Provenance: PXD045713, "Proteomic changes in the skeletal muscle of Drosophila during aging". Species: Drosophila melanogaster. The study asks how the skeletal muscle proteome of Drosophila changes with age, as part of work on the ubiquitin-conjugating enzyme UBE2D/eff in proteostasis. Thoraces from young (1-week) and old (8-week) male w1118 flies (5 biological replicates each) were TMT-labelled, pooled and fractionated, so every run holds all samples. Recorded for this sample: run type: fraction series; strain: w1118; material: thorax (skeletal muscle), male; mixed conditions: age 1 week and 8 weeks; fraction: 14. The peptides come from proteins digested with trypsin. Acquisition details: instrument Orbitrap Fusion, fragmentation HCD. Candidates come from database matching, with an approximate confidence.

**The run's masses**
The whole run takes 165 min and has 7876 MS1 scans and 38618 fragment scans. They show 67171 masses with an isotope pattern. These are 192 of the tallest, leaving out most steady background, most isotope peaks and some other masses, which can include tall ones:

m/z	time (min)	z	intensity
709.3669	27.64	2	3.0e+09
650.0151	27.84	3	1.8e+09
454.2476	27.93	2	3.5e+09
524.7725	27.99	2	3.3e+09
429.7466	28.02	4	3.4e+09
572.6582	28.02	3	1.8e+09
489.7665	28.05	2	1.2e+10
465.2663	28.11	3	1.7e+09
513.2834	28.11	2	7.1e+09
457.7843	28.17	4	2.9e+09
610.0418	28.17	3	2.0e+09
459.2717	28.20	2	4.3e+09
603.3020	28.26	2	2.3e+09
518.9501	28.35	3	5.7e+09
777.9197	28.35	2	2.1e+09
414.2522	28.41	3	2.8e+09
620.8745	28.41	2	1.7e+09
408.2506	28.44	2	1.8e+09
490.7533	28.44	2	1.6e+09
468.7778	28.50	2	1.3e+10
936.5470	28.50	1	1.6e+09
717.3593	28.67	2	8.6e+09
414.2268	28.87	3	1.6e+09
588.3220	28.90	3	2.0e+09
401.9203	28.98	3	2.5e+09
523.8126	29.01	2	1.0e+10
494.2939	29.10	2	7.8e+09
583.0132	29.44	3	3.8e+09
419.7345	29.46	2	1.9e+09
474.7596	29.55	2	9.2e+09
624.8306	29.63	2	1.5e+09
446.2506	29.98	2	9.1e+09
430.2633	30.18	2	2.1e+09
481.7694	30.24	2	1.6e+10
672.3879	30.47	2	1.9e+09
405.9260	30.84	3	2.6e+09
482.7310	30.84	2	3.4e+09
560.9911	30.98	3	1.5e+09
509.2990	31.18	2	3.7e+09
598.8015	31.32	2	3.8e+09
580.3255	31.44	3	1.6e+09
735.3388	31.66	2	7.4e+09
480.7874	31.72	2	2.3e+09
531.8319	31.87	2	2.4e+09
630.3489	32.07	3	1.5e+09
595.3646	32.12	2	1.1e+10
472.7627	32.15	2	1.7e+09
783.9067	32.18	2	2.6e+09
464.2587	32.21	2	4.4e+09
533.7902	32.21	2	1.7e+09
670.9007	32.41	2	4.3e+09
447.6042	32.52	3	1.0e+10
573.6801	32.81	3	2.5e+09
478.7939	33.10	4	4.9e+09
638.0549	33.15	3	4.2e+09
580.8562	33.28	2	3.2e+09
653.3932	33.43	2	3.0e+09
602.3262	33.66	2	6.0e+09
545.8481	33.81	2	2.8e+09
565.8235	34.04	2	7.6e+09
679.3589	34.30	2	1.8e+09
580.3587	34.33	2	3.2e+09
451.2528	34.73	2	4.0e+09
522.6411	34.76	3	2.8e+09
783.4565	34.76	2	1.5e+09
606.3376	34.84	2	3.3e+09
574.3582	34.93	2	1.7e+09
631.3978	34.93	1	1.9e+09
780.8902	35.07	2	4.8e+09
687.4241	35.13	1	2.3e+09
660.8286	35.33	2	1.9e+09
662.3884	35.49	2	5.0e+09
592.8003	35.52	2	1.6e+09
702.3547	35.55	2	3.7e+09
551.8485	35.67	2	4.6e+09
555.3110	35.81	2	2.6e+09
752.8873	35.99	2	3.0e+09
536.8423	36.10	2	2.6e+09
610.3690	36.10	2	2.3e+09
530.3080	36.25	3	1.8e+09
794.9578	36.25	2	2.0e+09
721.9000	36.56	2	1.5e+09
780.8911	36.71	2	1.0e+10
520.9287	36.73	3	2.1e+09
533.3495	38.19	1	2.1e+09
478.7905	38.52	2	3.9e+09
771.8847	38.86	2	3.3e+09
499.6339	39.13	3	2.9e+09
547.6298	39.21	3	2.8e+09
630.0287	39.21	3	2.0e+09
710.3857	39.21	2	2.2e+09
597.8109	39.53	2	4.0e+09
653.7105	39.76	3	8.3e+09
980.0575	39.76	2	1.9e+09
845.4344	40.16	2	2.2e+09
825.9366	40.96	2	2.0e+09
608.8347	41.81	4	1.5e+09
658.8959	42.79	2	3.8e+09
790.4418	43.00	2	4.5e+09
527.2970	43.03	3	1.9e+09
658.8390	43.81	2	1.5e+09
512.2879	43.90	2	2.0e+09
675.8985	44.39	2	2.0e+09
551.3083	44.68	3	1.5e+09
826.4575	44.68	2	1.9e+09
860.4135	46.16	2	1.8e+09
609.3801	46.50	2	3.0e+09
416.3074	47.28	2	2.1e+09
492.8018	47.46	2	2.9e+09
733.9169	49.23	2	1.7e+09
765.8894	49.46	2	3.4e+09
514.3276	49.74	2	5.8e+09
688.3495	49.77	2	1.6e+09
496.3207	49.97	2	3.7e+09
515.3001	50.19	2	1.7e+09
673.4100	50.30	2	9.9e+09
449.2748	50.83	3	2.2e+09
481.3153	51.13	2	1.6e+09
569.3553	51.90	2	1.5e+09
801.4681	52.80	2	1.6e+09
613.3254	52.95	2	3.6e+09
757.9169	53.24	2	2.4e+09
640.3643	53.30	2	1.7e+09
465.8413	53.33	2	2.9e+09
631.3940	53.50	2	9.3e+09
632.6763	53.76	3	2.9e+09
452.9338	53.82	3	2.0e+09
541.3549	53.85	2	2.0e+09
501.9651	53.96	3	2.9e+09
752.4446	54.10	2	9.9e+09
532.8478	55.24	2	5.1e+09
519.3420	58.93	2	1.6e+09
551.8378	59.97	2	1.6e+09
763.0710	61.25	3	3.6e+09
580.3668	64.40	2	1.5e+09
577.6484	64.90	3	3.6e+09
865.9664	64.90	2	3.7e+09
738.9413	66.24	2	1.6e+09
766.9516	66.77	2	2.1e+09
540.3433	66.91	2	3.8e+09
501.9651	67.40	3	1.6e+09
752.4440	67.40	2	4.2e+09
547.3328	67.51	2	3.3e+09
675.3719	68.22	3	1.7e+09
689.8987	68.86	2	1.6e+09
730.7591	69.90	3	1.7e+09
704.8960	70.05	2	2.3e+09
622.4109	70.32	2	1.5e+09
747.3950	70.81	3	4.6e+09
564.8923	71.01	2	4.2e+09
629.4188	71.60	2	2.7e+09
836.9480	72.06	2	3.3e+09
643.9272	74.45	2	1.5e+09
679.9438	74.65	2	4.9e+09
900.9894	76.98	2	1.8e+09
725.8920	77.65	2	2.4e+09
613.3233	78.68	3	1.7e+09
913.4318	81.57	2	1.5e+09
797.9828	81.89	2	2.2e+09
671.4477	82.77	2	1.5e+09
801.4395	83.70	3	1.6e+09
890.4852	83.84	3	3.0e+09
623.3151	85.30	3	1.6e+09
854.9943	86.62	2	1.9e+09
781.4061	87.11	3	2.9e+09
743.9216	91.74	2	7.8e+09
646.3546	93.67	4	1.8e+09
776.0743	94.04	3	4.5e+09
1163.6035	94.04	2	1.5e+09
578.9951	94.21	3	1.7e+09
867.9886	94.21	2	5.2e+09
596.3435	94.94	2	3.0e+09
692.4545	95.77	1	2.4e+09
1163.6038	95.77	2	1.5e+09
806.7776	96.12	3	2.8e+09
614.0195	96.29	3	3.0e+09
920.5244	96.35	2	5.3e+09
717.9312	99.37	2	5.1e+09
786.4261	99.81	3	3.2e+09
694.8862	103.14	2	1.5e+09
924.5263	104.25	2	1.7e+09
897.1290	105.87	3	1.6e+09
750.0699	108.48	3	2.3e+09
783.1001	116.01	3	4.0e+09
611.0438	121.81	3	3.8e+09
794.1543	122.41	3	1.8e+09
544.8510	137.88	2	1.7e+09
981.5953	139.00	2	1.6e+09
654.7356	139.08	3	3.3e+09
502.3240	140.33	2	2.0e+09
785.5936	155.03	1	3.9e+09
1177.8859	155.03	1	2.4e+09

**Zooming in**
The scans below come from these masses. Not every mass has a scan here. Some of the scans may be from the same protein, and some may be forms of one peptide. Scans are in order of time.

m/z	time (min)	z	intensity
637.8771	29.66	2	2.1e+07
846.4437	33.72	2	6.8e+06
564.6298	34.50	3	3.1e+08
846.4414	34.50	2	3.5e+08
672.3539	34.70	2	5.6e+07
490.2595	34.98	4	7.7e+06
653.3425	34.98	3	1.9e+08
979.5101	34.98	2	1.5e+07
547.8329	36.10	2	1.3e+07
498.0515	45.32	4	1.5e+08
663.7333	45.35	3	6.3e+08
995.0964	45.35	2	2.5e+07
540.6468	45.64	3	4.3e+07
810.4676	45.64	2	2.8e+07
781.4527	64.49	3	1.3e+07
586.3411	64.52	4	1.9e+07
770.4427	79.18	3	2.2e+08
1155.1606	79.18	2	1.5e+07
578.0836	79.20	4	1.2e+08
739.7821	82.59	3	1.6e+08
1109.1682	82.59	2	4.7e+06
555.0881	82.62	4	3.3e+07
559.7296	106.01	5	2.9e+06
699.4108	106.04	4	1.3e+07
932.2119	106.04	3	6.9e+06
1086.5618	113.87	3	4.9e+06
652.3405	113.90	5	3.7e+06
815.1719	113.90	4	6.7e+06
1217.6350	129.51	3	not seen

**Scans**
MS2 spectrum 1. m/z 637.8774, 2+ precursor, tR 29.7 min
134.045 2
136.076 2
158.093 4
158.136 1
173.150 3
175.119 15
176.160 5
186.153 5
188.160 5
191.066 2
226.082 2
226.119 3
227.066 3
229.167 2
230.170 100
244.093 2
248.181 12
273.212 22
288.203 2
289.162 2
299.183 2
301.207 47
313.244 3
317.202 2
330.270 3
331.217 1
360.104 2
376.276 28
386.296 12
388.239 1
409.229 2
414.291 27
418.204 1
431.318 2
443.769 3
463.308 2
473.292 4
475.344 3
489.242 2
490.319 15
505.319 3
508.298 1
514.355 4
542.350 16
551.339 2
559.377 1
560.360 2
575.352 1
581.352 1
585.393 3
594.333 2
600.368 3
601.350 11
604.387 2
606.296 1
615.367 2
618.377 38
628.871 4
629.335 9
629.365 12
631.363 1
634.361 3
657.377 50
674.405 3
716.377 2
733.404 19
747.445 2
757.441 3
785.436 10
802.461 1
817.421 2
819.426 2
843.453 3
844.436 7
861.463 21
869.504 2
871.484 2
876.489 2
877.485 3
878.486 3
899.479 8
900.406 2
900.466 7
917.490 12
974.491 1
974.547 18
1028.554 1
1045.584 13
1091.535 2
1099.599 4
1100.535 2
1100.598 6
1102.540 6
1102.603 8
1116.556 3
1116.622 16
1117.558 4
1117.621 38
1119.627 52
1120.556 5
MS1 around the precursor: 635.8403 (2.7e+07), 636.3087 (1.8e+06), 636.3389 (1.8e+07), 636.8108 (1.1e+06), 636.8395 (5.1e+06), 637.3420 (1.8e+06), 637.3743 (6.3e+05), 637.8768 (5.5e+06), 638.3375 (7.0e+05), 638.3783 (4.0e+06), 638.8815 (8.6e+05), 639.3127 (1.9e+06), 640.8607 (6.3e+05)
Top candidate: [TMT6plex]-AIQDQNK[TMT6plex] (prob. 0.99)
Ion assignments: 230.17 intact tag | 657.38 b4 | 301.21 b1 | 618.38 y3 | 376.28 y1 | 414.29 b2 | 273.21 a1 | 861.46 y5 | 733.40 y4 | 974.55 y6 | 542.35 b3 | 490.32 y2 | 629.37 p-NH3++ | 386.30 a2 | 601.35 y3-NH3 | 785.44 b5 | 899.48 b6 | 844.44 y5-NH3 | 473.29 y2-NH3 | 628.87 p-H2O++ | 514.36 a3 | 757.44 a5 | 843.45 y5-H2O | 600.37 y3-H2O | 871.48 a6 | 244.09 internal-QD | 716.38 y4-NH3

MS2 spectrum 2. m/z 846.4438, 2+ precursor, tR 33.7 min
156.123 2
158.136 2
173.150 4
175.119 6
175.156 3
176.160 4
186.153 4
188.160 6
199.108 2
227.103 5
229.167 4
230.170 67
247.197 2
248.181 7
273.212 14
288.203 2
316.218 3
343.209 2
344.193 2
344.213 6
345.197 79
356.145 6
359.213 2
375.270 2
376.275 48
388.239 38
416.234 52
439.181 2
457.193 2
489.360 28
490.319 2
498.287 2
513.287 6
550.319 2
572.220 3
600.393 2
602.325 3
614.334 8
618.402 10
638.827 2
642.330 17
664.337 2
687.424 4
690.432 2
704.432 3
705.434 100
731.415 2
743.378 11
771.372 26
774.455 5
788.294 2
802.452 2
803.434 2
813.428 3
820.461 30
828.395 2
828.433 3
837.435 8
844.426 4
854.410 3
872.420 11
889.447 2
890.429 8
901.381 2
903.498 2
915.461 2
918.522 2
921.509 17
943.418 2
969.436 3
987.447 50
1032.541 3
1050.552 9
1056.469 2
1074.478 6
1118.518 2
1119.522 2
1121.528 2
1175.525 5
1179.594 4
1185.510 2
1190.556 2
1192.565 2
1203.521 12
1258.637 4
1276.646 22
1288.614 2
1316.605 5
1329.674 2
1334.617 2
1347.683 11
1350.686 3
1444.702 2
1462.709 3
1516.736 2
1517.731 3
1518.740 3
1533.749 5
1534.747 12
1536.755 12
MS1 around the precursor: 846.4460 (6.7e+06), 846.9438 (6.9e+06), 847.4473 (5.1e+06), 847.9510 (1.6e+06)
Top candidate: [TMT6plex]-DAPEETDSEIK[TMT6plex] (prob. 0.99)
Ion assignments: 705.43 y4 | 345.20 b1 | 230.17 intact tag | 416.23 b2 | 987.45 b7 | 376.28 y1 | 388.24 a2 | 820.46 y5 | 489.36 y2 | 771.37 b5 | 1276.65 y9 | 642.33 b4 | 921.51 y6 | 1203.52 b9 | 872.42 b6 | 1347.68 y10 | 743.38 a5 | 618.40 y3 | 1050.55 y7 | 614.33 a4 | 837.44 p-H2O++ | 356.15 internal-PEE | 513.29 b3 | 1074.48 b8 | 1316.61 b10 | 227.10 internal-PE | 1175.53 a9 | 1179.59 y8 | 844.43 a6 | 687.42 y4-H2O | 1258.64 y9-H2O | 969.44 b7-H2O | 854.41 b6-H2O | 572.22 internal-PEETD | 1032.54 y7-H2O | 457.19 internal-PEET | 803.43 y5-NH3 | 802.45 y5-H2O | 199.11 internal-PE-CO | 1185.51 b9-H2O | 1288.61 a10 | 1329.67 y10-H2O | 600.39 y3-H2O | 1056.47 b8-H2O | 903.50 y6-H2O | 638.83 y9++

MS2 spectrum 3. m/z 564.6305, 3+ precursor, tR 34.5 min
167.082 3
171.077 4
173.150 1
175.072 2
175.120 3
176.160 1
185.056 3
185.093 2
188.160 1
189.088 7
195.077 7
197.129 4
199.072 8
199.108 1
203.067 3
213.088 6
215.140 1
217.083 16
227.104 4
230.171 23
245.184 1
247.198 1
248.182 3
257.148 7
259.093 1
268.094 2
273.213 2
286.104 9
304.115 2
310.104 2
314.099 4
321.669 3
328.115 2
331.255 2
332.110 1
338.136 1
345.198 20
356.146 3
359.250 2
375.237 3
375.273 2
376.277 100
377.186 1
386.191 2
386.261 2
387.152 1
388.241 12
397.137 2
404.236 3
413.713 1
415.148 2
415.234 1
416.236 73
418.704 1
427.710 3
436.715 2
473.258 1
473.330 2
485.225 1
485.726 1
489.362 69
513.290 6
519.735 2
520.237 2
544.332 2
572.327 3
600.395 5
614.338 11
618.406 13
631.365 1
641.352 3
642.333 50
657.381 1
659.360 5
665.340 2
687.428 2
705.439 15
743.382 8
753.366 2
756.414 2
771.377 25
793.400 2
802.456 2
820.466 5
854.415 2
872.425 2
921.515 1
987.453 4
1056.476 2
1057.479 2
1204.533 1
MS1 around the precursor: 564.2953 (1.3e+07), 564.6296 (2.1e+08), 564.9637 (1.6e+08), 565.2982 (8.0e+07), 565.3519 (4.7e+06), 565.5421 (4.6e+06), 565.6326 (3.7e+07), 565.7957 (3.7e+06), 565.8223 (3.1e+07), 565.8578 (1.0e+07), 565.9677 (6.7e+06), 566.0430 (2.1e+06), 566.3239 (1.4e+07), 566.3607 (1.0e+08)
Same neutral mass as scan 2, in a different charge state. The peaks in common include scan 2's b6, b7, y1, y2, y3, y4, y5 and y6.
Top candidate: [TMT6plex]-DAPEETDSEIK[TMT6plex] (prob. 0.99)
Ion assignments: 376.28 y1 | 416.24 b2 | 489.36 y2 | 642.33 b4 | 771.38 b5 | 230.17 intact tag | 345.20 b1 | 217.08 internal-TD | 705.44 y4 | 618.41 y3 | 388.24 a2 | 614.34 a4 | 286.10 internal-TDS-H2O | 199.07 internal-TD-H2O | 743.38 a5 | 189.09 internal-TD-CO | 513.29 b3 | 820.47 y5 | 600.40 y3-H2O | 987.45 b7 | 314.10 internal-DSE-H2O | 227.10 internal-PE | 203.07 internal-DS | 185.06 internal-DS-H2O | 356.15 internal-PEE | 872.43 b6 | 175.07 internal-DS-CO | 1057.48 b8-H2O isotope | 359.25 y1-NH3 | 1056.48 b8-H2O | 304.12 internal-TDS | 687.43 y4-H2O | 854.42 b6-H2O | 665.34 y10-H2O++ | 802.46 y5-H2O | 753.37 b5-H2O | 199.11 internal-PE-CO | 338.14 internal-PEE-H2O | 332.11 internal-DSE | 245.18 y2++ | 921.52 y6 | 259.09 internal-EE

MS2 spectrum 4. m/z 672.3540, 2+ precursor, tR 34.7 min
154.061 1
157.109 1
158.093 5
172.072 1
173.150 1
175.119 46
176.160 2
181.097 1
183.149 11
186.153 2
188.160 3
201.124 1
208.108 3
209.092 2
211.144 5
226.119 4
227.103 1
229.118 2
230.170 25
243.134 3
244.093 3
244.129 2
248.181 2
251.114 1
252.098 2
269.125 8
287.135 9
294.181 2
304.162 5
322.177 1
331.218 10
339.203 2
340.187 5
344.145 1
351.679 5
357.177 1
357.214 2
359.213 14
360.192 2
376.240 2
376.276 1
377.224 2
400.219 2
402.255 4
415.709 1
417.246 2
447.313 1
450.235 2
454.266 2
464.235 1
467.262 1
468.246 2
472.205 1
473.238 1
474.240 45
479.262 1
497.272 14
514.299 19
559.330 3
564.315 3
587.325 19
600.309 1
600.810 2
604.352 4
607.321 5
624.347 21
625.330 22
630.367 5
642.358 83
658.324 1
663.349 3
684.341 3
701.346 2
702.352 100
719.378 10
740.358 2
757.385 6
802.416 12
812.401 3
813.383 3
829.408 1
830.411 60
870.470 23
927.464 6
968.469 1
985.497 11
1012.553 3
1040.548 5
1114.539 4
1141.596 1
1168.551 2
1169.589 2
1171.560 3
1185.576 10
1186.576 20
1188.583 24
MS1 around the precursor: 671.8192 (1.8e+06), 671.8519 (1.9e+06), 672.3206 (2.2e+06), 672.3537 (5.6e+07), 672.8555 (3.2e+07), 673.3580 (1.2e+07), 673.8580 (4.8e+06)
Top candidate: [TMT6plex]-EDLDQPIER (prob. 0.99)
Ion assignments: 702.35 b4 | 642.36 y5 | 830.41 b5 | 175.12 y1 | 474.24 b2 | 230.17 intact tag | 870.47 y7 | 625.33 y5-NH3 | 624.35 y5-H2O | 514.30 y4 | 587.33 b3 | 497.27 y4-NH3 | 359.21 b1 | 802.42 a5 | 183.15 internal-PI-CO | 985.50 y8 | 331.22 a1 | 287.14 y2-NH3 | 927.46 b6 | 757.39 y6 | 340.19 internal-PIE | 304.16 y2 | 158.09 y1-NH3 | 211.14 internal-PI | 1040.55 b7 | 226.12 internal-QP | 813.38 b5-NH3 | 244.09 internal-DQ | 663.35 p-H2O++ | 1012.55 a7 | 812.40 b5-H2O | 559.33 a3 | 243.13 internal-IE | 684.34 b4-H2O | 400.22 y3-NH3 | 468.25 internal-QPIE | 229.12 internal-DL | 740.36 y6-NH3 | 339.20 internal-QPI | 1169.59 b8 | 417.25 y3 | 344.15 internal-DLD | 157.11 y1-H2O | 968.47 y8-NH3 | 322.18 internal-PIE-H2O | 472.21 internal-DLDQ | 357.18 internal-LDQ | 1141.60 a8 | 201.12 internal-DL-CO

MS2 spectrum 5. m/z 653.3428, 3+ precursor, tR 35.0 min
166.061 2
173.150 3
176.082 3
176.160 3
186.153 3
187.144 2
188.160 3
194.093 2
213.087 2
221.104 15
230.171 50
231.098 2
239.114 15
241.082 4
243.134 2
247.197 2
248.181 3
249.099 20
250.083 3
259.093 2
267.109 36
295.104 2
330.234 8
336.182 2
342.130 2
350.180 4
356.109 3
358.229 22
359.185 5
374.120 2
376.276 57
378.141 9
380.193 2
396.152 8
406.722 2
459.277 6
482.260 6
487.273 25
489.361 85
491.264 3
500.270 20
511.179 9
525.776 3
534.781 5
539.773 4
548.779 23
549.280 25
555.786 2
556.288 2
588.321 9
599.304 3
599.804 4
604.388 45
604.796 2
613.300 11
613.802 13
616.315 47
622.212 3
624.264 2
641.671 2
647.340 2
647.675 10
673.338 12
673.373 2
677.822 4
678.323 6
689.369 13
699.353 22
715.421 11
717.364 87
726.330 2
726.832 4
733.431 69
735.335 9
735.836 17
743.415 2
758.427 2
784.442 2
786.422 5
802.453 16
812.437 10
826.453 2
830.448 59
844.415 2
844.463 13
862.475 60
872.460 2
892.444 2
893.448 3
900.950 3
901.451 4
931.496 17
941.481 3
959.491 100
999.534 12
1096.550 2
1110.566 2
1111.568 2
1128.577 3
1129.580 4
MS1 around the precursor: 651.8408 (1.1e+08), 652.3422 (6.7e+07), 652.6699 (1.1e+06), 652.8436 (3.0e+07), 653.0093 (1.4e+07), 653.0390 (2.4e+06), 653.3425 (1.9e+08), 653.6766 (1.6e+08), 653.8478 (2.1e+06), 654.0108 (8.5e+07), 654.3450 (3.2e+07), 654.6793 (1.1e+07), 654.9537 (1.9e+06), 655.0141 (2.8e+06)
Top candidate: [TMT6plex]-QEETLEHEEDLK[TMT6plex] (prob. 0.99)
Ion assignments: 959.49 b6 | 717.36 b4 | 489.36 y2 | 733.43 y4 | 862.48 y5 | 830.45 b5 | 376.28 y1 | 230.17 intact tag | 616.32 b3 | 604.39 y3 | 267.11 internal-EH | 549.28 b7++ isotope | 487.27 b2 | 548.78 b7++ | 699.35 b4-H2O | 358.23 b1 | 249.10 internal-EH-H2O | 500.27 y6++ | 931.50 a6 | 802.45 a5 | 239.11 internal-EH-CO | 613.80 b8++ isotope | 844.46 y5-H2O | 689.37 a4 | 999.53 y6 | 715.42 y4-H2O | 613.30 b8++ | 647.68 p-NH3+++ | 812.44 b5-H2O | 735.34 b10++ | 511.18 internal-HEED | 588.32 a3 | 378.14 internal-EHE-H2O | 396.15 internal-EHE | 330.23 a1 | 678.32 b9++ isotope | 459.28 a2 | 677.82 b9++ | 241.08 internal-EE-H2O | 539.77 b7-H2O++ | 726.83 b10-H2O++ isotope | 1129.58 y7 isotope | 1128.58 y7 | 941.48 b6-H2O | 356.11 internal-EED-H2O | 491.26 y6-H2O++ | 726.33 b10-H2O++ | 647.34 p-H2O+++ | 243.13 internal-LE | 556.29 y7-H2O++ isotope | 259.09 internal-EE | 213.09 internal-ET-H2O | 1096.55 b7 | 231.10 internal-ET | 380.19 internal-LEH | 1111.57 y7-H2O isotope | 1110.57 y7-H2O | 374.12 internal-EED | 555.79 y7-H2O++

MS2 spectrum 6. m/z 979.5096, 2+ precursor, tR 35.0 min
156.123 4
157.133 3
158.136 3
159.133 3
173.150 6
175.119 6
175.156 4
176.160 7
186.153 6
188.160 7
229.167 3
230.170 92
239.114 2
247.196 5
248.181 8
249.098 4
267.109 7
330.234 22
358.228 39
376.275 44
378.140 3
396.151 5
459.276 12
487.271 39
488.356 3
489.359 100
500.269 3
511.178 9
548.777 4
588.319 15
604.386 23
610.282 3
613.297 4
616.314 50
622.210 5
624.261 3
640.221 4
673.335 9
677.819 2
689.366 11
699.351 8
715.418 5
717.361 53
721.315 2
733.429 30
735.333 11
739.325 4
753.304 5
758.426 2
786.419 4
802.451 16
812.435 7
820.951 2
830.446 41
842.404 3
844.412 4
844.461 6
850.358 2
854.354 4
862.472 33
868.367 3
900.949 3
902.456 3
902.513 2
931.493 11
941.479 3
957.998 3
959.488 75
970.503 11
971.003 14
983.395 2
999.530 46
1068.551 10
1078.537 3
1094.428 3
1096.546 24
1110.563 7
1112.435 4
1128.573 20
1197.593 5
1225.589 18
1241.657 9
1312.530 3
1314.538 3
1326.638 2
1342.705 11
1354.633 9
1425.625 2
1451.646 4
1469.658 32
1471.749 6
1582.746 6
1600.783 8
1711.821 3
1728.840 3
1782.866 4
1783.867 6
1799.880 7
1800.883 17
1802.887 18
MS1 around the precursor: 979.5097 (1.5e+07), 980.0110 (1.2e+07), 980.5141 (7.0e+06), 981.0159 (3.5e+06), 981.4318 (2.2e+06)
The same neutral mass as scan 5, in a different charge state and at about the same time. Recurring here: that scan's y1, y2, y3, y4, y5, y6, y6++ and y7.
Top candidate: [TMT6plex]-QEETLEHEEDLK[TMT6plex] (prob. 0.99)
Ion assignments: 489.36 y2 | 230.17 intact tag | 959.49 b6 | 717.36 b4 | 616.31 b3 | 999.53 y6 | 376.28 y1 | 830.45 b5 | 358.23 b1 | 487.27 b2 | 862.47 y5 | 1469.66 b10 | 733.43 y4 | 1096.55 b7 | 604.39 y3 | 330.23 a1 | 1128.57 y7 | 1225.59 b8 | 802.45 a5 | 588.32 a3 | 971.00 p-NH3++ | 459.28 a2 | 931.49 a6 | 689.37 a4 | 735.33 b10++ | 970.50 p-H2O++ | 1342.71 y9 | 1068.55 a7 | 1241.66 y8 | 511.18 internal-HEED | 1354.63 b9 | 699.35 b4-H2O | 1600.78 y11 | 267.11 internal-EH | 812.44 b5-H2O | 1110.56 y7-H2O | 1582.75 b11 | 1471.75 y10 | 844.46 y5-H2O | 715.42 y4-H2O | 1197.59 a8 | 396.15 internal-EHE | 1451.65 b10-H2O | 548.78 b7++ | 613.30 b8++ | 249.10 internal-EH-H2O | 500.27 y6++ | 941.48 b6-H2O | 1078.54 b7-H2O | 378.14 internal-EHE-H2O | 1326.64 a9 | 677.82 b9++ | 239.11 internal-EH-CO

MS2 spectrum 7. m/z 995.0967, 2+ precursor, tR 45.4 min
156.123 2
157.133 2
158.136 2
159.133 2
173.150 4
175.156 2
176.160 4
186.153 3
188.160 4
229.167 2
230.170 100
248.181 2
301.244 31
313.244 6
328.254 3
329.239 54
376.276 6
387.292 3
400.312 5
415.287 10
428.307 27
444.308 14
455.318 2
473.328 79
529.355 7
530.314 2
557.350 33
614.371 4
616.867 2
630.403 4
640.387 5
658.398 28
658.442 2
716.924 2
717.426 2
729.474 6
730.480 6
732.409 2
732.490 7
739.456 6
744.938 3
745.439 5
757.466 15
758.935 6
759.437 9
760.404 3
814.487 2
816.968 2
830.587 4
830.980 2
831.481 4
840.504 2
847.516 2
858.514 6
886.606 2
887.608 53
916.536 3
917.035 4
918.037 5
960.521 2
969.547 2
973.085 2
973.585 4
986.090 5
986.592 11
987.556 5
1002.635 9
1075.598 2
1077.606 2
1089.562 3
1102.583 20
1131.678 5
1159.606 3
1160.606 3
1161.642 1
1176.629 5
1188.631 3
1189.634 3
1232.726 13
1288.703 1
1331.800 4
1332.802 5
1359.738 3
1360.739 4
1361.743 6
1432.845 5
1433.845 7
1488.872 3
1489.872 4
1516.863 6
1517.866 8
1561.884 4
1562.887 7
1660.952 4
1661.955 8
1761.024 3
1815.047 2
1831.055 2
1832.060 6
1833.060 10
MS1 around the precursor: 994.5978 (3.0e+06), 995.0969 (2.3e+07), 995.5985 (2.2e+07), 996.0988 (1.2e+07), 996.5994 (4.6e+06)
Top candidate: [TMT6plex]-VVETVTEDGK[TMT6plex]PK[TMT6plex] (prob. 0.99)
Ion assignments: 230.17 intact tag | 473.33 y2 | 329.24 b1 | 887.61 y4 | 557.35 b3 | 301.24 a1 | 658.40 b4 | 428.31 b2 | 1102.58 b8 | 757.47 b5 | 1232.73 y7 | 986.59 p-H2O++ isotope | 415.29 internal-GK[TMT6plex] | 1002.64 y5 | 759.44 b10++ isotope | 1517.87 b10 isotope | 1661.96 y11 isotope | 1433.85 y9 isotope | 1562.89 y10 isotope | 529.36 a3 | 858.51 b6 | 758.94 b10++ | 729.47 a5 | 376.28 y1 | 1516.86 b10 | 739.46 b5-H2O | 400.31 a2 | 987.56 b7 | 1131.68 y6 | 1432.85 y9 | 1332.80 y8 isotope | 986.09 p-H2O++ | 640.39 b4-H2O | 630.40 a4 | 1660.95 y11 | 1561.88 y10 | 1331.80 y8 | 1489.87 a10 isotope | 830.59 y3 | 1160.61 b9 isotope | 1488.87 a10 | 1159.61 b9 | 387.29 internal-GK[TMT6plex]-CO | 455.32 y2-H2O | 717.43 y9++ isotope | 969.55 b7-H2O | 840.50 b6-H2O | 716.92 y9++ | 530.31 internal-DGK[TMT6plex] | 830.98 y11++ | 616.87 y7++

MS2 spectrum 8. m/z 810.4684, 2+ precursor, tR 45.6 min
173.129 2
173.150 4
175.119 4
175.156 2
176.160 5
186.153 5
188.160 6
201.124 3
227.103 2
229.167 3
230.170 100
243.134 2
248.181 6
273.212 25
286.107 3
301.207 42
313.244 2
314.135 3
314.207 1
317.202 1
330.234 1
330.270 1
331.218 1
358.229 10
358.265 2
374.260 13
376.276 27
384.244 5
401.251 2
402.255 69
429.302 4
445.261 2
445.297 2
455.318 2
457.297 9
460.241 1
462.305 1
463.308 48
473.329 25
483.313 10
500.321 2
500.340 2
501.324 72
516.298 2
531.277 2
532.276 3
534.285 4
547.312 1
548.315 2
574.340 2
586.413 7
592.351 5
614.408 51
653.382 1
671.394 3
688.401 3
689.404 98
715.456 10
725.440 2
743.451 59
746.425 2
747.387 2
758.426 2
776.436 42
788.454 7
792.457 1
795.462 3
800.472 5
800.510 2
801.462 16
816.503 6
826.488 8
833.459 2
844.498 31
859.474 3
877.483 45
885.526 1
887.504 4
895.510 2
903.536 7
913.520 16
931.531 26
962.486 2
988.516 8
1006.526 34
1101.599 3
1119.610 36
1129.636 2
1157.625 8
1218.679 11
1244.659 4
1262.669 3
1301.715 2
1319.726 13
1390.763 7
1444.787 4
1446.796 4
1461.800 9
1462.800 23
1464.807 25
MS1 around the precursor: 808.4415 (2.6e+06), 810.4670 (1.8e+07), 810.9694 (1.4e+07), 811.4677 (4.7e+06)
Top candidate: [TMT6plex]-ATVLETSPESK[TMT6plex] (prob. 0.99)
Ion assignments: 230.17 intact tag | 689.40 y4 | 501.32 b3 | 402.26 b2 | 743.45 b5 | 614.41 b4 | 463.31 y2 | 877.48 y6 | 301.21 b1 | 776.44 y5 | 1119.61 y8 | 1006.53 y7 | 844.50 b6 | 376.28 y1 | 931.53 b7 | 473.33 a3 | 273.21 a1 | 913.52 b7-H2O | 801.46 p-H2O++ | 1319.73 y10 | 374.26 a2 | 1218.68 y9 | 483.31 b3-H2O | 715.46 a5 | 1157.63 b9 | 988.52 y7-H2O | 826.49 b6-H2O | 586.41 a4 | 903.54 a7 | 816.50 a6 | 384.24 b2-H2O | 592.35 y3 | 1244.66 b10 | 859.47 y6-H2O | 201.12 internal-TV | 671.39 y4-H2O | 314.14 internal-SPE | 1101.60 y8-H2O | 758.43 y5-H2O | 227.10 internal-PE | 1129.64 a9 | 173.13 internal-TV-CO | 1301.72 y10-H2O | 358.27 y1-H2O | 243.13 internal-LE | 574.34 y3-H2O | 445.30 y2-H2O | 725.44 b5-H2O | 314.21 internal-TVL

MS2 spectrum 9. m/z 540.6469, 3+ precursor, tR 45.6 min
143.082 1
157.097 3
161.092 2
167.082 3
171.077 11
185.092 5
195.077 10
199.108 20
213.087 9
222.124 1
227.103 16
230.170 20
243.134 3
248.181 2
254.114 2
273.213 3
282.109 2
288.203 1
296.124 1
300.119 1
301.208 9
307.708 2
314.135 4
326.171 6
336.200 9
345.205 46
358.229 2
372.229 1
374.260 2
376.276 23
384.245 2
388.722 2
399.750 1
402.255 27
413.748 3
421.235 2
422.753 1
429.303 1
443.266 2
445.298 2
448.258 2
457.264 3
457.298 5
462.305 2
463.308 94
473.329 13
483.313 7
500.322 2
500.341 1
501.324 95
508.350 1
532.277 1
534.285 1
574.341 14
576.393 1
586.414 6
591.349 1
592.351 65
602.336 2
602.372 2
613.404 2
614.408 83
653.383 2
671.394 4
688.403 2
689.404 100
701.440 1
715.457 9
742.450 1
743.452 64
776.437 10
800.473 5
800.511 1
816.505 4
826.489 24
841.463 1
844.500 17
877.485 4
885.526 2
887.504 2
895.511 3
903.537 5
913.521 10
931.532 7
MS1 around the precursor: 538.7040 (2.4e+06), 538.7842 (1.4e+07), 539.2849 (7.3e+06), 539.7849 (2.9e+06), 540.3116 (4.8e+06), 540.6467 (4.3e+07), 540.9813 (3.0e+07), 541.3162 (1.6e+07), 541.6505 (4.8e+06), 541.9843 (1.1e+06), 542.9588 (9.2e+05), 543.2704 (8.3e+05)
The same neutral mass as scan 8, at another charge and at about the same time. Shared peaks include that scan's b6, b7, y1, y2, y3, y4, y5 and y6.
Top candidate: [TMT6plex]-ATVLETSPESK[TMT6plex] (prob. 0.99)
Ion assignments: 689.40 y4 | 501.32 b3 | 463.31 y2 | 614.41 b4 | 592.35 y3 | 743.45 b5 | 345.21 y4++ | 402.26 b2 | 826.49 b6-H2O | 376.28 y1 | 199.11 internal-PE-CO | 230.17 intact tag | 844.50 b6 | 227.10 internal-PE | 574.34 y3-H2O | 473.33 a3 | 913.52 b7-H2O | 776.44 y5 | 301.21 b1 | 715.46 a5 | 336.20 y4-H2O++ | 931.53 b7 | 483.31 b3-H2O | 586.41 a4 | 903.54 a7 | 185.09 internal-SP | 877.49 y6 | 816.51 a6 | 314.14 internal-SPE | 671.39 y4-H2O | 167.08 internal-SP-H2O | 157.10 internal-SP-CO | 243.13 internal-LE | 273.21 a1 | 374.26 a2 | 388.72 y5++ | 384.25 b2-H2O | 445.30 y2-H2O | 296.12 internal-SPE-H2O

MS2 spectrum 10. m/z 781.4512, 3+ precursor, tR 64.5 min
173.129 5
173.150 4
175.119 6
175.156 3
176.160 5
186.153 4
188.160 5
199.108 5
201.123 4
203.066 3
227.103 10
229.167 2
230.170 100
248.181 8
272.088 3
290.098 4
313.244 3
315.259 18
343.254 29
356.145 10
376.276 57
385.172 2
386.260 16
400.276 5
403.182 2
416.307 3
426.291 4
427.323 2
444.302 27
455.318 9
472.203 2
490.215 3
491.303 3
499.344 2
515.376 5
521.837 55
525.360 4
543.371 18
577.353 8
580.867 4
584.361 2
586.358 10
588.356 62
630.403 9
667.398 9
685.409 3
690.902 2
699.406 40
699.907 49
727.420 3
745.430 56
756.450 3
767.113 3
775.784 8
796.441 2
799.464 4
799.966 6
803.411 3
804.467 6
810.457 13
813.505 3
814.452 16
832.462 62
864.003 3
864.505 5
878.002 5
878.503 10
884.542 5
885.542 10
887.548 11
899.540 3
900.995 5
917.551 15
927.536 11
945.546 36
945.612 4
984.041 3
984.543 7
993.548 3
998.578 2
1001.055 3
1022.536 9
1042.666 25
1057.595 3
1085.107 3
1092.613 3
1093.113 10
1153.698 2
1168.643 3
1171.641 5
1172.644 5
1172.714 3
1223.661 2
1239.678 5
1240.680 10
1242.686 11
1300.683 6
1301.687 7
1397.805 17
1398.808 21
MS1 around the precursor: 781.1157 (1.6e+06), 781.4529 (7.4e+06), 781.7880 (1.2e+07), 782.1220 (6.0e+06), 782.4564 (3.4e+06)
Top candidate: [TMT6plex]-LTVSDSIPEEPK[TMT6plex]PDK[TMT6plex] (prob. 0.99)
Ion assignments: 230.17 intact tag | 588.36 y3 | 832.46 b6 | 376.28 y1 | 745.43 b5 | 521.84 y5++ | 699.91 y8++ isotope | 699.41 y8++ | 945.55 b7 | 343.25 b1 | 444.30 b2 | 1042.67 y5 | 1398.81 y8 isotope | 543.37 b3 | 315.26 a1 | 1397.81 y8 | 814.45 b6-H2O | 917.55 a7 | 810.46 internal-PEEPK[TMT6plex] | 927.54 b7-H2O | 878.50 b12++ isotope | 227.10 internal-PE | 586.36 y6++ | 356.15 internal-PEE | 667.40 internal-PK[TMT6plex]PD | 630.40 b4 | 455.32 internal-PK[TMT6plex] | 577.35 y6-H2O++ | 775.78 p-NH3+++ | 1301.69 b10 isotope | 1300.68 b10 | 799.97 y10++ isotope | 804.47 a6 | 878.00 b12++ | 515.38 a3 | 1172.64 b9 isotope | 1171.64 b9 | 199.11 internal-PE-CO | 173.13 internal-TV-CO | 290.10 internal-SDS | 201.12 internal-TV | 799.46 y10++ | 426.29 b2-H2O | 945.61 y4 | 525.36 b3-H2O | 416.31 a2 | 491.30 y2 | 272.09 internal-SDS-H2O | 984.04 b14++ | 727.42 b5-H2O | 203.07 internal-SD | 584.36 internal-EPK[TMT6plex] | 403.18 internal-TVSD | 427.32 internal-PK[TMT6plex]-CO | 1153.70 y6-H2O

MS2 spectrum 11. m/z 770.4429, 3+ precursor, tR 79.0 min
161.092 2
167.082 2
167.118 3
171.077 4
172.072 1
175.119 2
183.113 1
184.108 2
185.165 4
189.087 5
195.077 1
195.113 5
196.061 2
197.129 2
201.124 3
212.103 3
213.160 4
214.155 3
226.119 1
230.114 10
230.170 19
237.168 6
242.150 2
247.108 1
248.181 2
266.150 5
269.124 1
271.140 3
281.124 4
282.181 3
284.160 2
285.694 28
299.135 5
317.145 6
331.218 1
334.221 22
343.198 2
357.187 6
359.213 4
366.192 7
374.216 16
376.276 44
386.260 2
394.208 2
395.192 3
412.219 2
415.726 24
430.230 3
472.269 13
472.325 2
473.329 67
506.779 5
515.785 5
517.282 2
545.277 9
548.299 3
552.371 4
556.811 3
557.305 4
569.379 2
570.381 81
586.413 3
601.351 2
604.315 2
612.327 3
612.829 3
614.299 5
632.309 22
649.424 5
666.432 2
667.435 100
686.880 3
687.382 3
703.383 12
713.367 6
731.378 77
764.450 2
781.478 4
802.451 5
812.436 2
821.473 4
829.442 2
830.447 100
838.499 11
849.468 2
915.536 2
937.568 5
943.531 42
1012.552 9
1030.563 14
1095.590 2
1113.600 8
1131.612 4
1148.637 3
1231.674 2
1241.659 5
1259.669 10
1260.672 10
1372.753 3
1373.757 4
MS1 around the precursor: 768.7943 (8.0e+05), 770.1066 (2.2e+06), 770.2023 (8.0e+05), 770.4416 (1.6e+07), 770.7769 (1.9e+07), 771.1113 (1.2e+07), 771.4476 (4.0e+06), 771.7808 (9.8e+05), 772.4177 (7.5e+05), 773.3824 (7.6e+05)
Top candidate: [TMT6plex]-EGESVVLSTQIVGNPPPK[TMT6plex] (prob. 0.99)
Ion assignments: 667.44 y4 | 830.45 b6 | 570.38 y3 | 731.38 b5 | 473.33 y2 | 376.28 y1 | 943.53 b7 | 285.69 y3++ | 334.22 y4++ | 632.31 b4 | 230.17 intact tag | 1030.56 b8 | 703.38 a5 | 838.50 y6 | 230.11 internal-TQ | 1260.67 b10 isotope | 1259.67 b10 | 1012.55 b8-H2O | 545.28 b3 | 1113.60 b9-H2O | 317.15 internal-STQ | 237.17 y2++ | 713.37 b5-H2O | 937.57 y7 | 802.45 a6 | 299.14 internal-STQ-H2O | 1241.66 b10-H2O | 649.42 y4-H2O | 195.11 internal-PP | 614.30 b4-H2O | 189.09 internal-ST | 213.16 internal-VL | 1131.61 b9 | 552.37 y3-H2O | 359.21 b1 | 781.48 y5 | 821.47 y6-NH3 | 171.08 internal-ST-H2O | 1373.76 b11 isotope | 185.17 internal-VL-CO | 430.23 internal-LSTQ | 212.10 internal-NP | 167.12 internal-PP-CO | 201.12 internal-LS | 271.14 internal-VGN | 1372.75 b11 | 214.16 internal-QI-CO | 915.54 a7 | 604.32 a4 | 1231.67 a10 | 242.15 internal-QI | 343.20 internal-TQI | 161.09 internal-ST-CO | 812.44 b6-H2O | 517.28 a3 | 184.11 internal-NP-CO | 269.12 internal-GNP | 183.11 internal-LS-H2O | 331.22 a1 | 172.07 internal-GN

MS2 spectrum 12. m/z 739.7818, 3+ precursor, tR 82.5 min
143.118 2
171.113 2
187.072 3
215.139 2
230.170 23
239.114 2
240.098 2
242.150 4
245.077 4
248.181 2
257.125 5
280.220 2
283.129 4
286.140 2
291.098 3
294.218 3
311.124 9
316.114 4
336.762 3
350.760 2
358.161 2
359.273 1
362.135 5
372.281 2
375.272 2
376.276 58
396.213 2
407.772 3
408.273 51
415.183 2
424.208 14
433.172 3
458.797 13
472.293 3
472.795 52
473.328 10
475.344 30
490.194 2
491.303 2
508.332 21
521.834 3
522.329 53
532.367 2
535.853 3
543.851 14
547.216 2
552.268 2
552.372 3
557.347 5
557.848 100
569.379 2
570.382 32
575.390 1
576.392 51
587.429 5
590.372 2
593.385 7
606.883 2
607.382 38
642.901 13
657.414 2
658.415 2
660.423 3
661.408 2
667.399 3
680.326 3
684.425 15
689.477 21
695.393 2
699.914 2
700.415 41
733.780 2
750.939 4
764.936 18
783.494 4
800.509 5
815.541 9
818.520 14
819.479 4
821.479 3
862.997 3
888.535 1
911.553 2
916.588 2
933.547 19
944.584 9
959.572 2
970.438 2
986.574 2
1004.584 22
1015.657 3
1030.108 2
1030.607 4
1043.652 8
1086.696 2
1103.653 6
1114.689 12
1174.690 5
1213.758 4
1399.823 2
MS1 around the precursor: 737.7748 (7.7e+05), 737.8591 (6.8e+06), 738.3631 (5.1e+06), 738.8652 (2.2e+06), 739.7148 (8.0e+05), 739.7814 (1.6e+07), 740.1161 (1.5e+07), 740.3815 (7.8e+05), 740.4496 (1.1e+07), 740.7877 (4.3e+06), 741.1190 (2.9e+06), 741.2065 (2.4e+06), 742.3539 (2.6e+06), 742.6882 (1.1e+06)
Top candidate: [TMT6plex]-K[TMT6plex]IDEVAVADELTVK[TMT6plex] (prob. 0.99)
Ion assignments: 557.85 b6++ | 376.28 y1 | 522.33 b5++ | 472.80 b4++ | 576.39 y3 | 408.27 b3++ | 700.42 b9++ | 607.38 b7++ | 475.34 y2 | 230.17 intact tag | 1004.58 y7 | 689.48 y4 | 933.55 y6 | 764.94 b10++ | 818.52 y5 | 642.90 b8++ | 1114.69 b6 | 944.58 b4 | 815.54 b3 | 1043.65 b5 | 1103.65 y8 | 800.51 y5-H2O | 587.43 b1 | 1174.69 y9 | 316.11 internal-ADE | 242.15 internal-AVA | 245.08 internal-DE | 1213.76 b7 | 294.22 b1++ | 863.00 b12-H2O++ | 1015.66 a5 | 187.07 internal-AD | 821.48 b11++ | 350.76 b2++ | 1399.82 b9 | 916.59 a4 | 171.11 internal-VA | 986.57 y7-H2O | 215.14 internal-LT | 286.14 internal-VAD | 143.12 internal-VA-CO | 358.16 internal-IDE | 733.78 p-H2O+++ | 1086.70 a6 | 415.18 internal-DEVA

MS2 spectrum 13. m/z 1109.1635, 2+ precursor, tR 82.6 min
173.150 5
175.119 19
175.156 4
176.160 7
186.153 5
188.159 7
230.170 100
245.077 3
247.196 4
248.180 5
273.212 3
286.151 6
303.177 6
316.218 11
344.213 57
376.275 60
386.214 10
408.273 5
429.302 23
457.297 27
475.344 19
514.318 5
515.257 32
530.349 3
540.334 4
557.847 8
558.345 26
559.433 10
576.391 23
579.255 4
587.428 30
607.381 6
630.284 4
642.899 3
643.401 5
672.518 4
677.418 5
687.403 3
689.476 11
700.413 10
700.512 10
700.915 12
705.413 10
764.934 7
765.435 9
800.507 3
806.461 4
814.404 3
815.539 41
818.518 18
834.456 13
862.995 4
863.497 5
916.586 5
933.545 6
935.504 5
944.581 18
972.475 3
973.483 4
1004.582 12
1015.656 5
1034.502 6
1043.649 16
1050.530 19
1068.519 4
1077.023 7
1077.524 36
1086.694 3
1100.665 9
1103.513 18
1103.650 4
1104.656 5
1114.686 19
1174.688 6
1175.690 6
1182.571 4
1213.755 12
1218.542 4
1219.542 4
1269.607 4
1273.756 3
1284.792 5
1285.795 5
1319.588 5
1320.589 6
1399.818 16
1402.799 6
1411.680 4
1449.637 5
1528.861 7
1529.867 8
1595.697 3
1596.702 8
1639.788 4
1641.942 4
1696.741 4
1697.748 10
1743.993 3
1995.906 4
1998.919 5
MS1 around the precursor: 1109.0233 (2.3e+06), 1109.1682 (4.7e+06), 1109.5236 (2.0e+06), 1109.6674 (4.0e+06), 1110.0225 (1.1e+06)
The same neutral mass as scan 12, in a different charge state and at about the same time. Recurring here: that scan's y2, y3, y4, y5, y6, y7, y8 and y9.
Top candidate: [TMT6plex]-K[TMT6plex]IDEVAVADELTVK[TMT6plex] (prob. 0.90)
Ion assignments: 230.17 intact tag | 376.28 y1 | 815.54 b3 | 587.43 b1 | 576.39 y3 | 475.34 y2 | 1114.69 b6 | 944.58 b4 | 818.52 y5 | 1399.82 b9 | 1043.65 b5 | 700.92 b9++ isotope | 1213.76 b7 | 1004.58 y7 | 689.48 y4 | 559.43 a1 | 700.51 b2 | 700.41 b9++ | 765.44 b10++ isotope | 1100.67 p-NH3++ | 1529.87 b10 isotope | 1528.86 b10 | 764.93 b10++ | 1175.69 y9 isotope | 607.38 b7++ | 933.55 y6 | 1174.69 y9 | 1402.80 y11 | 1285.80 b8 isotope | 1015.66 a5 | 643.40 b8++ isotope | 863.50 b12-H2O++ isotope | 916.59 a4 | 1284.79 b8 | 1104.66 y8 isotope | 672.52 a2 | 863.00 b12-H2O++ | 1103.65 y8 | 1641.94 b11 | 1086.69 a6 | 642.90 b8++ | 800.51 y5-H2O | 1273.76 y10
Probable co-eluting peptide: [TMT6plex]-NITFETDMSAALDEM[Oxidation]QR, charge 2, m/z 1109.02; its peaks: 175.12 y1 | 303.18 y2 | 457.30 b2 | 558.35 b3 | 579.26 y4 | 705.41 b4 | 834.46 b5 | 935.50 b6 | 1050.53 b7

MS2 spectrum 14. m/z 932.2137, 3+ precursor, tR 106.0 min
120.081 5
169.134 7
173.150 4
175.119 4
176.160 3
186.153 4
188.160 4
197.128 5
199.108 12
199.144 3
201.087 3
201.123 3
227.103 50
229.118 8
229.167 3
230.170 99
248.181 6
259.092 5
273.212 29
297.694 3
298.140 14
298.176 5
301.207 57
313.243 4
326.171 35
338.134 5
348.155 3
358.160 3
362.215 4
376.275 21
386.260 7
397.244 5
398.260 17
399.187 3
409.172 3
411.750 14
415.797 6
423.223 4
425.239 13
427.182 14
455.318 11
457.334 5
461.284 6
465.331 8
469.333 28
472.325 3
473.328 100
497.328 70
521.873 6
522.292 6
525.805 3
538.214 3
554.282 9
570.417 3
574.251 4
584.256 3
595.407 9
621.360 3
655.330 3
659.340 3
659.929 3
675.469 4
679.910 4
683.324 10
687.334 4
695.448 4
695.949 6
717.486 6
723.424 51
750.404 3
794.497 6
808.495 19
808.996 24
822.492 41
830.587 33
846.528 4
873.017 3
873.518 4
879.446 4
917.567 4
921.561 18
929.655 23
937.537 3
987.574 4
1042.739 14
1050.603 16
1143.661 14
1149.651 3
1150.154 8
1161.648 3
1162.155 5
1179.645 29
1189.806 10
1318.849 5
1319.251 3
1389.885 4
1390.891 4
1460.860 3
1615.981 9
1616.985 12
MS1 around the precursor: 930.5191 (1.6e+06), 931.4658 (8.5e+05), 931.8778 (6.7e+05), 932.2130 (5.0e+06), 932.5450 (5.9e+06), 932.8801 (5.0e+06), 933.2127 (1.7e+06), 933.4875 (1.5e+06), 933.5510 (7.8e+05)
Top candidate: [TMT6plex]-APVPEVVEEPEAEFLVK[TMT6plex]PK[TMT6plex] (prob. 0.99)
Ion assignments: 473.33 y2 | 230.17 intact tag | 497.33 b3 | 301.21 b1 | 723.42 b5 | 227.10 internal-PE | 822.49 b6 | 326.17 internal-VPE | 830.59 y3 | 1179.65 b9 | 273.21 a1 | 469.33 a3 | 809.00 y10++ isotope | 929.66 y4 | 376.28 y1 | 808.50 y10++ | 921.56 b7 | 398.26 b2 | 1050.60 b8 | 1042.74 y5 | 427.18 internal-EPEA | 298.14 internal-PEA | 425.24 internal-VPEV | 1616.99 y10 isotope | 199.11 internal-PE-CO | 455.32 y2-H2O | 683.32 internal-PEVVEE | 1189.81 y6 | 554.28 internal-PEVVE | 1615.98 y10 | 595.41 y6++ | 229.12 internal-EV | 465.33 y4++ | 1150.15 y16++ isotope | 169.13 internal-PV-CO | 521.87 y5++ | 415.80 y3++ | 717.49 internal-FLVK[TMT6plex] | 794.50 a6 | 695.95 y8++ isotope | 522.29 internal-PVPEV | 197.13 internal-PV | 1318.85 y7 | 1162.16 b17++ isotope | 259.09 internal-EE | 120.08 imm F | 457.33 internal-VK[TMT6plex] | 423.22 internal-PVPE | 687.33 internal-PEAEFL | 873.52 y11++ isotope | 695.45 y8++ | 574.25 internal-PEAEF | 1390.89 y8 isotope | 1389.89 y8 | 570.42 internal-LVK[TMT6plex] | 659.93 y7++ | 358.16 internal-VEE | 201.12 internal-EV-CO | 1161.65 b17++ | 201.09 internal-EA | 873.02 y11++ | 1149.65 y16++ | 937.54 y12++ | 621.36 internal-PVPEVV | 199.14 internal-VV | 348.16 internal-AEF

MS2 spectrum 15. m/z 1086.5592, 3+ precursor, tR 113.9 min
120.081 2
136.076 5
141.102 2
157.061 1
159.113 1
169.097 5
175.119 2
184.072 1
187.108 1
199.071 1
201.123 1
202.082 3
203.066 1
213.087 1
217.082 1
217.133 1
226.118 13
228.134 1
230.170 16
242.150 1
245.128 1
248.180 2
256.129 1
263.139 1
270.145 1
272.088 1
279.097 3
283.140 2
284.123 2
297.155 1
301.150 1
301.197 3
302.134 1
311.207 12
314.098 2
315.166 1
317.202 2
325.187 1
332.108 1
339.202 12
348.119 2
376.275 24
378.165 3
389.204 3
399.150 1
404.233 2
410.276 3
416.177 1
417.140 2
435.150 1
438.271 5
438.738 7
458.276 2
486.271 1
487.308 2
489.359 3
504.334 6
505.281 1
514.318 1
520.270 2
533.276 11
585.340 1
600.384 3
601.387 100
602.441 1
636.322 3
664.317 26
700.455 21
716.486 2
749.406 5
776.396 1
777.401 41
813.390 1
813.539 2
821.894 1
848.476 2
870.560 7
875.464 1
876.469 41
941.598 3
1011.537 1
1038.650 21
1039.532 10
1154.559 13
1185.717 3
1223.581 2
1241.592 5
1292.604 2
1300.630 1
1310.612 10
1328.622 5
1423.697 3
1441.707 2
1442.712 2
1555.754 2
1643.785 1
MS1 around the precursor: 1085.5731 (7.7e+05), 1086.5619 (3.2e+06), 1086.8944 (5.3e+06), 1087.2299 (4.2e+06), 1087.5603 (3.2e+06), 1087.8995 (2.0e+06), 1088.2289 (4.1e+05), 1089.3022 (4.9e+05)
Top candidate: [TMT6plex]-SSEMIVYDSSINSVDSEFPAGIVPQK[TMT6plex] (prob. 0.99)
Ion assignments: 601.39 y3 | 876.47 b6 | 777.40 b5 | 664.32 b4 | 376.28 y1 | 700.46 y4 | 1038.65 y8 | 230.17 intact tag | 1154.56 b8 | 226.12 internal-PQ | 339.20 internal-PAGI | 533.28 b3 | 1039.53 b7 | 1310.61 b10-H2O | 870.56 y6 | 504.33 y2 | 749.41 a5 | 169.10 internal-PA | 136.08 imm Y | 438.27 internal-IVPQ | 1328.62 b10 | 1241.59 b9 | 202.08 internal-NS | 1423.70 b11-H2O | 301.20 y3++ | 636.32 a4 | 1185.72 y9 | 378.17 internal-VYD | 941.60 y7 | 279.10 internal-YD | 141.10 internal-PA-CO | 317.20 b1 | 314.10 internal-DSE-H2O | 848.48 a6 | 1442.71 b11 isotope | 120.08 imm F | 283.14 internal-NSV-H2O | 284.12 internal-SVD-H2O | 813.54 y5 | 404.23 b2 | 1441.71 b11 | 1555.75 b12 | 487.31 y2-NH3 | 1223.58 b9-H2O | 297.16 internal-SIN-H2O | 416.18 internal-NSVD | 217.08 internal-SE | 315.17 internal-SIN | 301.15 internal-NSV | 505.28 a3 | 1300.63 a10 | 228.13 internal-IN | 1011.54 a7 | 203.07 internal-DS | 217.13 internal-FP-CO | 245.13 internal-FP | 187.11 internal-SV | 302.13 internal-SVD | 184.07 internal-NS-H2O | 325.19 internal-VPQ | 159.11 internal-SV-CO | 201.12 internal-SI | 332.11 internal-DSE | 242.15 internal-AGI | 199.07 internal-SE-H2O | 263.14 internal-VY

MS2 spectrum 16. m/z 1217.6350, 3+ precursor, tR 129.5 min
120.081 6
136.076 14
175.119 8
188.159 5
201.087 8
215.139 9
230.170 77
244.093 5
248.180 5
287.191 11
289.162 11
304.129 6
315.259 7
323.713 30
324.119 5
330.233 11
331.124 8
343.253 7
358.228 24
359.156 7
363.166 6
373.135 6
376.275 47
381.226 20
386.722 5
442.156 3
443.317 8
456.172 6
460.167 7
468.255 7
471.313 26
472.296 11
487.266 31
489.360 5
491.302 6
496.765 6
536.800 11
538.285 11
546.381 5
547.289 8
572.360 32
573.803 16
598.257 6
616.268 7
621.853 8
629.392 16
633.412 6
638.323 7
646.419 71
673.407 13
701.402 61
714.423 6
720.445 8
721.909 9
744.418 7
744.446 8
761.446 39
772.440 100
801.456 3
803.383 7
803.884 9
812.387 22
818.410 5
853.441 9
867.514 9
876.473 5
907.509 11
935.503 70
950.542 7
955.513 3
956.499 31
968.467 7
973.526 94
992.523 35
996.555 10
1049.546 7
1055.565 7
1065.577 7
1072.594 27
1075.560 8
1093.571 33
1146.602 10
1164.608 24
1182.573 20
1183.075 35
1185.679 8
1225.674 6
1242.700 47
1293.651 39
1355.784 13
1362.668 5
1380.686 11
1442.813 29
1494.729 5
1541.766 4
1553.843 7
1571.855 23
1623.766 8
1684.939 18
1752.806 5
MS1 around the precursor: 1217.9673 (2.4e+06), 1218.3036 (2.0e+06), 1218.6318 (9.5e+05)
Top candidate: [TMT6plex]-GALTEAYGTAESNEETLLESLGLVPDDNRK[TMT6plex] (prob. 0.99)
Ion assignments: 772.44 b6 | 973.53 y6 | 230.17 intact tag | 646.42 y3 | 935.50 b7 | 701.40 b5 | 1242.70 y9 | 376.28 y1 | 761.45 y4 | 1293.65 b11 | 992.52 b8 | 1093.57 b9 | 572.36 b4 | 956.50 y6-NH3 | 487.27 y6++ | 323.71 y3++ | 1442.81 y11 | 1072.59 y7 | 471.31 b3 | 358.23 b2 | 1164.61 b10 | 1571.86 y12 | 381.23 y4++ | 1684.94 y13 | 629.39 y3-NH3 | 136.08 imm Y | 1355.78 y10 | 673.41 a5 | 330.23 a2 | 1380.69 b12 | 287.19 b1 | 536.80 y7++ | 907.51 a7 | 1146.60 b10-H2O | 721.91 y11++ | 215.14 internal-LT | 1185.68 y8 | 744.45 a6 | 621.85 y9++ | 201.09 internal-EA | 331.12 internal-ESN | 443.32 a3 | 1075.56 b9-H2O | 1623.77 b14 | 359.16 internal-GTAE | 1553.84 y12-H2O | 1055.57 y7-NH3 | 744.42 y4-NH3 | 1065.58 a9 | 460.17 internal-ESNE | 373.14 internal-NEE | 598.26 internal-PDDNR | 1225.67 y9-NH3 | 876.47 y5 | 244.09 internal-NE | 1752.81 b15 | 1362.67 b12-H2O | 1494.73 b13 | 955.51 y6-H2O | 442.16 internal-PDDN

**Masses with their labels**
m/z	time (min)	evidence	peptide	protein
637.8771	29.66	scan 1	[TMT6plex]-AIQDQNK[TMT6plex]	sls
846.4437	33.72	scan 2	[TMT6plex]-DAPEETDSEIK[TMT6plex]	sls
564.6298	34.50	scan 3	[TMT6plex]-DAPEETDSEIK[TMT6plex]	sls
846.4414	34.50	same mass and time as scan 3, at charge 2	[TMT6plex]-DAPEETDSEIK[TMT6plex]	sls
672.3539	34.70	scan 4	[TMT6plex]-EDLDQPIER	sls
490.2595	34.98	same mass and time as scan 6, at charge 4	[TMT6plex]-QEETLEHEEDLK[TMT6plex]	sls
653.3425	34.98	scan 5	[TMT6plex]-QEETLEHEEDLK[TMT6plex]	sls
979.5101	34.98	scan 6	[TMT6plex]-QEETLEHEEDLK[TMT6plex]	sls
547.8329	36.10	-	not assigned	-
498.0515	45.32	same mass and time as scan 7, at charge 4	[TMT6plex]-VVETVTEDGK[TMT6plex]PK[TMT6plex]	sls
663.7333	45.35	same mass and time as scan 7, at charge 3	[TMT6plex]-VVETVTEDGK[TMT6plex]PK[TMT6plex]	sls
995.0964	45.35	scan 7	[TMT6plex]-VVETVTEDGK[TMT6plex]PK[TMT6plex]	sls
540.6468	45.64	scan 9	[TMT6plex]-ATVLETSPESK[TMT6plex]	sls
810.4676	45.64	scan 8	[TMT6plex]-ATVLETSPESK[TMT6plex]	sls
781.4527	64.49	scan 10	[TMT6plex]-LTVSDSIPEEPK[TMT6plex]PDK[TMT6plex]	sls
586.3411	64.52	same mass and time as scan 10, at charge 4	[TMT6plex]-LTVSDSIPEEPK[TMT6plex]PDK[TMT6plex]	sls
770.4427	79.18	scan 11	[TMT6plex]-EGESVVLSTQIVGNPPPK[TMT6plex]	sls
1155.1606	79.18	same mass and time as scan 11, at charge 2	[TMT6plex]-EGESVVLSTQIVGNPPPK[TMT6plex]	sls
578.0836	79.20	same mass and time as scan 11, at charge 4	[TMT6plex]-EGESVVLSTQIVGNPPPK[TMT6plex]	sls
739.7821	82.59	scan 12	[TMT6plex]-K[TMT6plex]IDEVAVADELTVK[TMT6plex]	sls
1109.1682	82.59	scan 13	[TMT6plex]-K[TMT6plex]IDEVAVADELTVK[TMT6plex]	sls
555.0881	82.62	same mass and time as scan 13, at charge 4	[TMT6plex]-K[TMT6plex]IDEVAVADELTVK[TMT6plex]	sls
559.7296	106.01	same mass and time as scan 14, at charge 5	[TMT6plex]-APVPEVVEEPEAEFLVK[TMT6plex]PK[TMT6plex]	sls
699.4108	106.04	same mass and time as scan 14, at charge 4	[TMT6plex]-APVPEVVEEPEAEFLVK[TMT6plex]PK[TMT6plex]	sls
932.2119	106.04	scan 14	[TMT6plex]-APVPEVVEEPEAEFLVK[TMT6plex]PK[TMT6plex]	sls
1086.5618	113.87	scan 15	[TMT6plex]-SSEMIVYDSSINSVDSEFPAGIVPQK[TMT6plex]	sls
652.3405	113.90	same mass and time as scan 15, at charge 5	[TMT6plex]-SSEMIVYDSSINSVDSEFPAGIVPQK[TMT6plex]	sls
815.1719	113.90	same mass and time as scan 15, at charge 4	[TMT6plex]-SSEMIVYDSSINSVDSEFPAGIVPQK[TMT6plex]	sls
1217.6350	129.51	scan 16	[TMT6plex]-GALTEAYGTAESNEETLLESLGLVPDDNRK[TMT6plex]	sls

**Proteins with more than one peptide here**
- Scans 1, 2, 3, 4, 5, 6, 7, 8, 9, 10, 11, 12, 13, 14, 15 and 16: 12 peptides of Titin (sls, Q9I7U4). These scans cover residues 8111-8140, 8619-8630, 8686-8711, 9123-9129, 9377-9388, 12885-12895, 13736-13744, 14601-14615, 15128-15138, 15867-15885, 16005-16018 and 16741-16758 of its 18141 residues.